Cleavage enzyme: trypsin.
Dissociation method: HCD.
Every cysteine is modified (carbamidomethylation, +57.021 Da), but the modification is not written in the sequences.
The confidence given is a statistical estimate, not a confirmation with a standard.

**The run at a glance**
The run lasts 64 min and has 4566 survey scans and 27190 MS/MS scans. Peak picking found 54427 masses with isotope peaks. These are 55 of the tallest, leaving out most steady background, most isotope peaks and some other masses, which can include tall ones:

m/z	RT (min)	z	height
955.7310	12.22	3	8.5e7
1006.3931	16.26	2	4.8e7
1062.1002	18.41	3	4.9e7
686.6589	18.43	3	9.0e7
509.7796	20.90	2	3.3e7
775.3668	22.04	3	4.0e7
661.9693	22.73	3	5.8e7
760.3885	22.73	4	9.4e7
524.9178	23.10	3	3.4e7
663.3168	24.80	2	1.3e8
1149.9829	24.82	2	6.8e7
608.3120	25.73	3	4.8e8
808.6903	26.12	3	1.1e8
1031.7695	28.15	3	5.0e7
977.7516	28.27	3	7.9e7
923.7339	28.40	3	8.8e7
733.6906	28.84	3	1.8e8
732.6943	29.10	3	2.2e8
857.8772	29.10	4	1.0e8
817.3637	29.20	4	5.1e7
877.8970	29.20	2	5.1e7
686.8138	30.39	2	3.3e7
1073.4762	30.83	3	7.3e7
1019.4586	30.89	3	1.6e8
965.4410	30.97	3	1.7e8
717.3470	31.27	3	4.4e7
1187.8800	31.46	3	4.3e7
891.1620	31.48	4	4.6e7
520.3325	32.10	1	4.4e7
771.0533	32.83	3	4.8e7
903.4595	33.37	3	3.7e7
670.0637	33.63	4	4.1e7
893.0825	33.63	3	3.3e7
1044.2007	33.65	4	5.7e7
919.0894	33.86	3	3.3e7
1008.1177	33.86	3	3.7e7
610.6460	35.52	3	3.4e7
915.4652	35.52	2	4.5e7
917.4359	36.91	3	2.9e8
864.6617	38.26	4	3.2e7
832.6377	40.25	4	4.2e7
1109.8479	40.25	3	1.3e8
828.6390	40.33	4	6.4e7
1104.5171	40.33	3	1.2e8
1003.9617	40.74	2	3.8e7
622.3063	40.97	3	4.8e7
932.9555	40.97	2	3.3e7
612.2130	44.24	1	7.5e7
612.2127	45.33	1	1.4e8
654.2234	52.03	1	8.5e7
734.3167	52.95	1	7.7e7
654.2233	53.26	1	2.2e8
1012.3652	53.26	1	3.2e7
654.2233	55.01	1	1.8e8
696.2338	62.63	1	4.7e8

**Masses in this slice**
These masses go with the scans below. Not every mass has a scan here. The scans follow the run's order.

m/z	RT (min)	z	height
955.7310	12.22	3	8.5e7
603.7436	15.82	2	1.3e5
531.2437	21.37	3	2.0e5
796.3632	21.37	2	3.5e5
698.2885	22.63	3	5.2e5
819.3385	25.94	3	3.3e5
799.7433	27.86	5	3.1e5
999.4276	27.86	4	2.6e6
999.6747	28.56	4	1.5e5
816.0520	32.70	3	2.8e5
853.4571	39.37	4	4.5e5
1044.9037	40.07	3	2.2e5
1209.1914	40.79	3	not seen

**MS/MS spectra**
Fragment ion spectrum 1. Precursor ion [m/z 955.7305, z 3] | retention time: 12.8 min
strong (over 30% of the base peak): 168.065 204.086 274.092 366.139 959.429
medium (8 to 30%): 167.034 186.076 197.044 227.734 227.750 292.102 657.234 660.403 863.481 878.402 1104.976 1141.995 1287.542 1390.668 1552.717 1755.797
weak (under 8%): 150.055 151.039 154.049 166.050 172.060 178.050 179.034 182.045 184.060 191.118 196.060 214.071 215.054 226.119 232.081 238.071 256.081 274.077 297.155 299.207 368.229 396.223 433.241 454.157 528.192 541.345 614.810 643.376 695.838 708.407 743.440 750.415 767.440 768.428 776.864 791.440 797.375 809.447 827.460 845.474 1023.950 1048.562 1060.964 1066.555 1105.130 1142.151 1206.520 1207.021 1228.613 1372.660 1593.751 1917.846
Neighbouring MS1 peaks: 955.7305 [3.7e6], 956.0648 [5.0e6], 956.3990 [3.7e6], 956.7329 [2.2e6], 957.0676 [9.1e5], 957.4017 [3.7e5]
Top hit: no peptide assigned

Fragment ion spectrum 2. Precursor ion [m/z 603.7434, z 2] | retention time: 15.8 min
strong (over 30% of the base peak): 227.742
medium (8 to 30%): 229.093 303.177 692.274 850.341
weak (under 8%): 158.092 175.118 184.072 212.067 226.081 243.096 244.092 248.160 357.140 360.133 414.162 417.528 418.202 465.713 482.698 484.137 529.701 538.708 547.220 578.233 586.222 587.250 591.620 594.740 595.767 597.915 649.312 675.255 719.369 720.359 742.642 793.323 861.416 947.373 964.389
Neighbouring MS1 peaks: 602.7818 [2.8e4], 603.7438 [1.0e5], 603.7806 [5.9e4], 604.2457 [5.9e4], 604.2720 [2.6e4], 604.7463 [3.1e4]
Top hit: (+42.01)-AENGTNCDQR
Confidence in the match: firm, 99%
Peak annotations:
175.118 y1
303.177 y2
418.202 y3
578.233 y4
692.274 y5
793.323 y6
850.341 y7
964.389 y8
482.698 y8(2+)
547.220 y9(2+)
243.096 b2
357.140 b3
414.162 b4
158.092 y1-NH3
675.255 y5-NH3
538.708 y9-NH3(2+)
594.740 precursor-H2O(2+)

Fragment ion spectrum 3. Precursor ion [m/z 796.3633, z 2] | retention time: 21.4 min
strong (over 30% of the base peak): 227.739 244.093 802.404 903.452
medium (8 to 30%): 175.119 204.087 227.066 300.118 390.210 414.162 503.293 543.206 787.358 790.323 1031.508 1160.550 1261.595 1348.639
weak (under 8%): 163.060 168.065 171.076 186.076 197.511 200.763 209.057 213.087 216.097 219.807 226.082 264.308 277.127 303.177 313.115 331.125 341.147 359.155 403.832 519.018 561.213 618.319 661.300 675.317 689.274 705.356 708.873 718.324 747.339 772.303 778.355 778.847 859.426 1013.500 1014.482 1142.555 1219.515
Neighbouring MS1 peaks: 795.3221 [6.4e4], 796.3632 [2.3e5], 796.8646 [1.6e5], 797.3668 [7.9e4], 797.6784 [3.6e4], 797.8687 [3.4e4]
Top hit: DQSTEQTPSDLSQR
Confidence in the match: firm, 99%
Peak annotations:
175.119 y1
303.177 y2
390.210 y3
503.293 y4
618.319 y5
705.356 y6
802.404 y7
903.452 y8
1031.508 y9
1160.550 y10
1261.595 y11
1348.639 y12
244.093 b2
331.125 b3
561.213 b5
689.274 b6
790.323 b7
1013.500 y9-H2O
1014.482 y9-NH3
1142.555 y10-H2O
226.082 b2-H2O
227.066 b2-NH3
313.115 b3-H2O
414.162 b4-H2O
543.206 b5-H2O
772.303 b7-H2O
216.097 a2
787.358 precursor-H2O(2+)
300.118 internal PSD
341.147 internal TEQ-H2O
359.155 internal TEQ

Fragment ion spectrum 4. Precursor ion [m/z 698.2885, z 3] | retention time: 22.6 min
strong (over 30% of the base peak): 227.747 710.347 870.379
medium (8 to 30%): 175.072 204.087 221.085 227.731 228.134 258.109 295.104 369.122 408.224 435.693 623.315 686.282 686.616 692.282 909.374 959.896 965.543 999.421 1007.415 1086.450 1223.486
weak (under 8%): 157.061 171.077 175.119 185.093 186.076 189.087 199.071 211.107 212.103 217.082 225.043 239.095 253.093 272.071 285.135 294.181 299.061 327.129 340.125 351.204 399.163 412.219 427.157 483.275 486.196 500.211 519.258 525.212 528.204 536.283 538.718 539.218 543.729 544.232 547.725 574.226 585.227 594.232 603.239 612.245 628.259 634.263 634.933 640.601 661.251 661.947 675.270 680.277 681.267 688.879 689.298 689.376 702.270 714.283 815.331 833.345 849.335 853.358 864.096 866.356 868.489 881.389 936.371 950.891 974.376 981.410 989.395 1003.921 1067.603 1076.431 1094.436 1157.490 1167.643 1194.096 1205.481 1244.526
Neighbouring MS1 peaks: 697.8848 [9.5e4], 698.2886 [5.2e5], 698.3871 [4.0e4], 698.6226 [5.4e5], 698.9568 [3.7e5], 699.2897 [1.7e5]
Top hit: SSTSSDHFSASECSSQGGFK
Confidence in the match: firm, 99%
Peak annotations:
294.181 y2
351.204 y3
408.224 y4
536.283 y5
623.315 y6
710.347 y7
870.379 y8
435.693 y8(2+)
999.421 y9
500.211 y9(2+)
1086.450 y10
543.729 y10(2+)
1157.490 y11
1244.526 y12
909.374 y17(2+)
959.896 y18(2+)
175.072 b2
702.270 b7
849.335 b8
936.371 b9
1007.415 b10
1094.436 b11
547.725 b11(2+)
1223.486 b12
612.245 b12(2+)
519.258 y5-NH3
853.358 y8-NH3
981.410 y9-H2O
950.891 y18-H2O(2+)
157.061 b2-H2O
258.109 b3-H2O
989.395 b10-H2O
1076.431 b11-H2O
538.718 b11-H2O(2+)
1205.481 b12-H2O
603.239 b12-H2O(2+)
692.282 precursor-H2O(3+)
171.077 internal ST-H2O
189.087 internal ST
199.071 internal SE-H2O
217.082 internal SE
253.093 internal DH
285.135 internal HF
340.125 internal SDH
427.157 internal SSDH
539.218 b11-H2O(2+) 13C
544.232 y10(2+) 13C

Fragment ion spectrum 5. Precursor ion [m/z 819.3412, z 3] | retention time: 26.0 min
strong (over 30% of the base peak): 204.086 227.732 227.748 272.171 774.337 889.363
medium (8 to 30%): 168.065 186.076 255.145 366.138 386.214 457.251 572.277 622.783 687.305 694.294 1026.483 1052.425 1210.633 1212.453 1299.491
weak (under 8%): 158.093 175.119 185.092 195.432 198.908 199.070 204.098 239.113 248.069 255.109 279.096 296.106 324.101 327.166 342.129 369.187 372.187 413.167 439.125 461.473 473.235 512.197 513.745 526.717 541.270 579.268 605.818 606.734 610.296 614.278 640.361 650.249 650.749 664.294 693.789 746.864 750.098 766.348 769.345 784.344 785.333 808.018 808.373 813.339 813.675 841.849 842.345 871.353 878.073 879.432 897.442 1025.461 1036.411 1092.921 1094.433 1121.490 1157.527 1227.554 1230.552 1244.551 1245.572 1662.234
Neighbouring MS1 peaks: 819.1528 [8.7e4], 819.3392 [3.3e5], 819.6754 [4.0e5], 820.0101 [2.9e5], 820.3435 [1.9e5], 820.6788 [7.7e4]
Top hit: GSQVTHSSLEMSCYDSDDANPR
Confidence in the match: firm, 99%
Peak annotations:
175.119 y1
272.171 y2
386.214 y3
457.251 y4
572.277 y5
687.305 y6
774.337 y7
889.363 y8
1052.425 y9
526.717 y9(2+)
1212.453 y10
606.734 y10(2+)
1299.491 y11
650.249 y11(2+)
372.187 b4
473.235 b5
610.296 b6
897.442 b9
1026.483 b10
513.745 b10(2+)
1157.527 b11
579.268 b11(2+)
1244.551 b12
622.783 b12(2+)
841.849 b15(2+)
1092.921 b20(2+)
158.093 y1-NH3
255.145 y2-NH3
369.187 y3-NH3
871.353 y8-H2O
255.109 b3-H2O
766.348 b8-H2O
879.432 b9-H2O
693.789 b13-H2O(2+)
813.339 precursor-H2O(3+)
239.113 internal TH
248.069 internal SC
279.096 internal YD
296.106 internal CY-CO
324.101 internal CY
439.125 internal CYD
650.749 y11(2+) 13C
694.294 b13-H2O(2+) 13C
813.675 precursor-H2O(3+) 13C
842.345 b15(2+) 13C

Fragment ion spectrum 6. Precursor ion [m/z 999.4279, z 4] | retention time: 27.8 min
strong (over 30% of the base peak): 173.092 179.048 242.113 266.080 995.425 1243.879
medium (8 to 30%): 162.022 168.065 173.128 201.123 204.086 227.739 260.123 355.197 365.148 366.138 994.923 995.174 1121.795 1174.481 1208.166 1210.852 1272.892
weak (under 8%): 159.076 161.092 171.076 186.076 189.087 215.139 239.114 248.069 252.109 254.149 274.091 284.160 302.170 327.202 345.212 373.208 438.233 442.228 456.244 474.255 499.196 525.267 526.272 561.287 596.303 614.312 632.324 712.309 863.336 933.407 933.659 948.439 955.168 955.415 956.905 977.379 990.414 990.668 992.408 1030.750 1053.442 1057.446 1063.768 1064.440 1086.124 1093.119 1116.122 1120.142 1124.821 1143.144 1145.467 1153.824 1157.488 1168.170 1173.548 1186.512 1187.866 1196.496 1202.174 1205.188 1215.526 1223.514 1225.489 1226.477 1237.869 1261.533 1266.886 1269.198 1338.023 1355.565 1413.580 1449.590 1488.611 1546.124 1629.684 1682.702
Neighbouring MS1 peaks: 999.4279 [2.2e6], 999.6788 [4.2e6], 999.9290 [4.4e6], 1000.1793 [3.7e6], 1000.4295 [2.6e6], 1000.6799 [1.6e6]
Top hit: TASLTSASSVDGSRPQPCTHSDSSEGMGQVNHTMEVSC
Confidence in the match: good, 90%
Peak annotations:
179.048 y1
266.080 y2
365.148 y3
863.336 y7
977.379 y8
1261.533 y11
1449.590 y13
1338.023 y24(2+)
992.408 y27(3+)
1030.750 y28(3+)
1063.768 y29(3+)
1121.795 y31(3+)
1145.467 y32(3+)
1174.481 y33(3+)
1208.166 y34(3+)
173.092 b2
260.123 b3
373.208 b4
474.255 b5
561.287 b6
632.324 b7
1210.852 b35(3+)
1243.879 b36(3+)
1272.892 b37(3+)
248.069 y2-H2O
242.113 b3-H2O
355.197 b4-H2O
456.244 b5-H2O
614.312 b7-H2O
345.212 a4
994.923 precursor-H2O(4+)
995.174 precursor-NH3(4+)
159.076 internal AS
161.092 internal TS-CO
171.076 internal TS-H2O
173.128 internal SL-CO
189.087 internal TS
201.123 internal SL
215.139 internal LT
239.114 internal TH
252.109 internal NH
284.160 internal SLT-H2O
302.170 internal SLT
499.196 internal HTME
995.425 precursor-NH3(4+) 13C

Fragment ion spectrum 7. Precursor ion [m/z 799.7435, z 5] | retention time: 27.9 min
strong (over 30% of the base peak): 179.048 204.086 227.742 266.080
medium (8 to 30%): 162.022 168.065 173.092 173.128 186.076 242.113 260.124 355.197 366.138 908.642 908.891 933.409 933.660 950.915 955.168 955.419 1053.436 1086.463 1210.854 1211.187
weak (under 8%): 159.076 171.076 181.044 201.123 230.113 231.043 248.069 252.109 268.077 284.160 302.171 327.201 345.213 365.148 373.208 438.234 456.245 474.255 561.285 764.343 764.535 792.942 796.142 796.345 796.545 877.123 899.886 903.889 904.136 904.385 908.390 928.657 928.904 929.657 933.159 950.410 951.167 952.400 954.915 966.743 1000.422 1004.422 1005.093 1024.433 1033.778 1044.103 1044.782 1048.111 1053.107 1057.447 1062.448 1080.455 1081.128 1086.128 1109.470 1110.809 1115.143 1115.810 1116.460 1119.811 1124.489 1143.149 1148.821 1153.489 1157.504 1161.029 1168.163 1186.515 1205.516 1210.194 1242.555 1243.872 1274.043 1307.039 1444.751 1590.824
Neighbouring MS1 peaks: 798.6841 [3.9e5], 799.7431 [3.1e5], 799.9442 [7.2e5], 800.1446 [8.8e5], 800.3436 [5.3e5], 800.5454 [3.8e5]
The same neutral mass as scan 6, in a different charge state and at about the same time. Recurring here: scan 6's b4, b5, b6, b35(3+), b36(3+), y1, y2 and y3.
Top hit: TASLTSASSVDGSRPQPCTHSDSSEGMGQVNHTMEVSC
Confidence in the match: tentative, 60%
Next best: something else, tentative, 40%
Peak annotations:
179.048 y1
266.080 y2
365.148 y3
173.092 b2
260.124 b3
373.208 b4
474.255 b5
561.285 b6
1044.782 b31(3+)
1210.854 b35(3+)
1243.872 b36(3+)
248.069 y2-H2O
242.113 b3-H2O
355.197 b4-H2O
456.245 b5-H2O
345.213 a4
796.142 precursor-H2O(5+)
284.160 internal SLT-H2O
302.171 internal SLT
796.345 precursor-H2O(5+) 13C
796.545 precursor-H2O(5+) 13C2
1211.187 b35(3+) 13C

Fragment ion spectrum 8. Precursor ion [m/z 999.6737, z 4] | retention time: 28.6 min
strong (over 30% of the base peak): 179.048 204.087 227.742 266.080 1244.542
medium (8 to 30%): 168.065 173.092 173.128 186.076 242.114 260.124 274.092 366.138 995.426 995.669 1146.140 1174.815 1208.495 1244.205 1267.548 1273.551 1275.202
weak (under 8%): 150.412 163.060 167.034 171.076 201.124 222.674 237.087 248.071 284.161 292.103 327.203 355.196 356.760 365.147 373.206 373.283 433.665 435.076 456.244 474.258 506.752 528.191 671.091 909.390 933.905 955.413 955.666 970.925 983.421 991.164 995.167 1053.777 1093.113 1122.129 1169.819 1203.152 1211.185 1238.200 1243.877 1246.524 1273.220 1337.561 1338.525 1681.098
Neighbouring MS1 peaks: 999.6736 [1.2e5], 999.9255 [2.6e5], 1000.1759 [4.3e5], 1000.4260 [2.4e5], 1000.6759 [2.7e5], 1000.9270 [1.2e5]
Relative to scan 6, the neutral mass is about 0.98 Da heavier. Recurring here: that scan's b2, b3, b4, b5, y1, y2 and y3. Shifted by that mass, divided by the ion's charge: that scan's b35(3+) to 1211.185, b36(3+) to 1244.205, b37(3+) to 1273.220, y24(2+) to 1338.525, y31(3+) to 1122.129.
Top hit: TASLTSASSVDGSRPQPCTHSDSSEGMGQVN(+0.98)HTMEVSC
Confidence in the match: fair, 75%
Next best: TASLTSASSVDGSRPQPCTHSDSSEGMGQ(+0.98)VNHTMEVSC, speculative, 10%; something else, speculative, 15%
Too few site-determining ions to place the modification firmly.
Peak annotations (best match):
179.048 y1
266.080 y2
365.147 y3
1338.525 y24(2+)
1093.113 y30(3+)
1122.129 y31(3+)
1174.815 y33(3+)
1208.495 y34(3+)
1275.202 y36(3+)
173.092 b2
260.124 b3
373.206 b4
474.258 b5
1273.551 b25(2+)
1211.185 b35(3+)
1244.205 b36(3+)
1273.220 b37(3+)
248.071 y2-H2O
242.114 b3-H2O
355.196 b4-H2O
456.244 b5-H2O
995.167 precursor-H2O(4+)
995.426 precursor-NH3(4+)
995.669 precursor-NH3(4+) 13C
1244.542 b36(3+) 13C

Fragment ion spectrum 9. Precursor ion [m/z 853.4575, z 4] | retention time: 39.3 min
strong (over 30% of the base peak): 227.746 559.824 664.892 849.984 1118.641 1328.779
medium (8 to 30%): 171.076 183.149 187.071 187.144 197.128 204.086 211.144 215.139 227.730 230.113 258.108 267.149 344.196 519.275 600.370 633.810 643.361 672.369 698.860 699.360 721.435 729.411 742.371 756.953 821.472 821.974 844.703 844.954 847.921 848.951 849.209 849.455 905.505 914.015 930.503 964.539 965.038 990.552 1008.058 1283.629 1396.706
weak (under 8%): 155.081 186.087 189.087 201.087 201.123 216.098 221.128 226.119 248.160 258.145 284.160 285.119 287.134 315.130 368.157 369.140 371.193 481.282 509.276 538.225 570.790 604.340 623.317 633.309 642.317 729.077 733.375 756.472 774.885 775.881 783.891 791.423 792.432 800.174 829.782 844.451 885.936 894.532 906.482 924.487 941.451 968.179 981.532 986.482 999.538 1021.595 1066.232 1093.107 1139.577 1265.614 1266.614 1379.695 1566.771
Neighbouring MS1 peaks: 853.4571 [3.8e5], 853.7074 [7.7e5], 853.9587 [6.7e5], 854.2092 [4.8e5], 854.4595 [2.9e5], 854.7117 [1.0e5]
Top hit: LTFFNSTLNTSGLSTQGEALPIPGAHRPGVVTK
Confidence in the match: firm, 99%
Peak annotations:
248.160 y2
600.370 y6
756.472 y7
1021.595 y10
1118.641 y11
559.824 y11(2+)
1328.779 y13
664.892 y13(2+)
721.435 y14(2+)
756.953 y15(2+)
821.472 y16(2+)
849.984 y17(2+)
914.015 y18(2+)
964.539 y19(2+)
643.361 y19(3+)
1008.058 y20(2+)
672.369 y20(3+)
1093.107 y22(2+)
729.077 y22(3+)
829.782 y25(3+)
968.179 y29(3+)
1066.232 y31(3+)
215.139 b2
509.276 b4
623.317 b5
924.487 b8
1139.577 b10
1283.629 b12
1396.706 b13
905.505 y18-NH3(2+)
999.538 y20-NH3(2+)
197.128 b2-H2O
344.196 b3-H2O
1265.614 b12-H2O
1379.695 b13-NH3
1566.771 b15-H2O
187.144 a2
481.282 a4
848.951 precursor-H2O(4+)
155.081 internal PG
171.076 internal ST-H2O
183.149 internal LP-CO
186.087 internal QG
187.071 internal GE
189.087 internal ST
201.087 internal EA
201.123 internal LS
211.144 internal LP
216.098 internal NT
226.119 internal PGA
230.113 internal TQ
258.108 internal GEA
258.145 internal SGL
287.134 internal TQG
315.130 internal QGE
371.193 internal GEAL
519.275 internal PGAHR
729.411 y22(3+) 13C
821.974 y16(2+) 13C
849.209 precursor-H2O(4+) 13C
849.455 precursor-H2O(4+) 13C2
965.038 y19(2+) 13C
1266.614 b12-H2O 13C

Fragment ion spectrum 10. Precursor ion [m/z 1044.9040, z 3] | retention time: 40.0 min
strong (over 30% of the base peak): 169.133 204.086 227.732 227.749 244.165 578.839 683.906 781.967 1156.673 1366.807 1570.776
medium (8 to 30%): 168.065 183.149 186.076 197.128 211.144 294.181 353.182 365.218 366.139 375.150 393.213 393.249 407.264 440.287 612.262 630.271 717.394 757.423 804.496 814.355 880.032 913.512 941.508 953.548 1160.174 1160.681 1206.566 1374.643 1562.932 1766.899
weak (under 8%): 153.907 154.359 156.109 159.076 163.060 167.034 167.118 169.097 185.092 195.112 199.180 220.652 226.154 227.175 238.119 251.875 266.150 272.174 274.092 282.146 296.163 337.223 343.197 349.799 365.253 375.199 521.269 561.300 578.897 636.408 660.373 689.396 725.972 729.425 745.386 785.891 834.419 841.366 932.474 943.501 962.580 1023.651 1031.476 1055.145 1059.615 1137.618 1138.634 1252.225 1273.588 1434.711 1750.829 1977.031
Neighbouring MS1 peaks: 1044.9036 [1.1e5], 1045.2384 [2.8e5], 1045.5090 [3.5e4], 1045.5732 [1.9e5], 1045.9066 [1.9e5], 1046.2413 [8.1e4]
Top hit: SADTPSAPSPPPTPAPVPVPLPPSAPAPVPVPK
Confidence in the match: good, 90%
Peak annotations:
244.165 y2
440.287 y4
636.408 y6
804.496 y8
1059.615 y11
1156.673 y12
578.839 y12(2+)
1366.807 y14
683.906 y14(2+)
1562.932 y16
781.967 y16(2+)
880.032 y18(2+)
1160.174 y24(2+)
1252.225 y26(2+)
159.076 b2
375.150 b4
630.271 b7
814.355 b9
1206.566 b13
1374.643 b15
1570.776 b17
1766.899 b19
1977.031 b21
226.154 y2-H2O
612.262 b7-H2O
167.118 internal PP-CO
169.097 internal AP
169.133 internal PV-CO
183.149 internal PL-CO
185.092 internal PS
195.112 internal PP
197.128 internal PV
211.144 internal PL
266.150 internal PAP
282.146 internal PSP
294.181 internal PVP
296.163 internal PPT
353.182 internal PSAP
365.218 internal PAPV
393.213 internal PPPT
393.249 internal PVPV
407.264 internal PVPL
521.269 internal PPSAPA
561.300 internal PPPTPA
1160.681 y24(2+) 13C

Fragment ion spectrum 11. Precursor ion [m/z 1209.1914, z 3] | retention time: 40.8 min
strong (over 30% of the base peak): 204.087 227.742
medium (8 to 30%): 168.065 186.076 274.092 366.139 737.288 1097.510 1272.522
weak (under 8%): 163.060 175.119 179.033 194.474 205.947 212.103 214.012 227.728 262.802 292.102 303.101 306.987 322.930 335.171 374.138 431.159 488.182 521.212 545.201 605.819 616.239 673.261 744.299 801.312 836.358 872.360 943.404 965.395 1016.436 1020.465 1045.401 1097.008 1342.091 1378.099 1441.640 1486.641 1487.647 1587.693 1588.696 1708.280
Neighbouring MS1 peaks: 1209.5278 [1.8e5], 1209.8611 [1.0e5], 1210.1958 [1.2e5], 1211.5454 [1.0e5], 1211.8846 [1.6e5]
Top hit: (+42.01)-MEAGGGAGAGAAGWSCPGPGPTVTTLGSYEVSEGCER
Confidence in the match: firm, 99%
Peak annotations:
175.119 y1
521.212 y4
737.288 y6
836.358 y7
965.395 y8
1272.522 y11
1486.641 y13
1587.693 y14
1097.008 y21(2+)
1342.091 y25(2+)
1441.640 y28(2+)
303.101 b2
374.138 b3
431.159 b4
488.182 b5
545.201 b6
616.239 b7
673.261 b8
744.299 b9
801.312 b10
872.360 b11
212.103 internal GPG
1097.510 y21(2+) 13C
1487.647 y13 13C
1588.696 y14 13C

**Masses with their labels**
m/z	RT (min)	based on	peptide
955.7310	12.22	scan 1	unlabelled
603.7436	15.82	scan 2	(+42.01)-AENGTNCDQR
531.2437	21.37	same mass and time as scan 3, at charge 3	DQSTEQTPSDLSQR
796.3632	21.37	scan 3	DQSTEQTPSDLSQR
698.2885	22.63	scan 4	SSTSSDHFSASECSSQGGFK
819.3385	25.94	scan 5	GSQVTHSSLEMSCYDSDDANPR
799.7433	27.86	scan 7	TASLTSASSVDGSRPQPCTHSDSSEGMGQVNHTMEVSC (uncertain)
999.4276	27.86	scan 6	TASLTSASSVDGSRPQPCTHSDSSEGMGQVNHTMEVSC
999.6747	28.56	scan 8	TASLTSASSVDGSRPQPCTHSDSSEGMGQVN(+0.98)HTMEVSC (site uncertain)
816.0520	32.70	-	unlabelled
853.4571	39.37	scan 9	LTFFNSTLNTSGLSTQGEALPIPGAHRPGVVTK
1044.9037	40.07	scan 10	SADTPSAPSPPPTPAPVPVPLPPSAPAPVPVPK
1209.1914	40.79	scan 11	(+42.01)-MEAGGGAGAGAAGWSCPGPGPTVTTLGSYEVSEGCER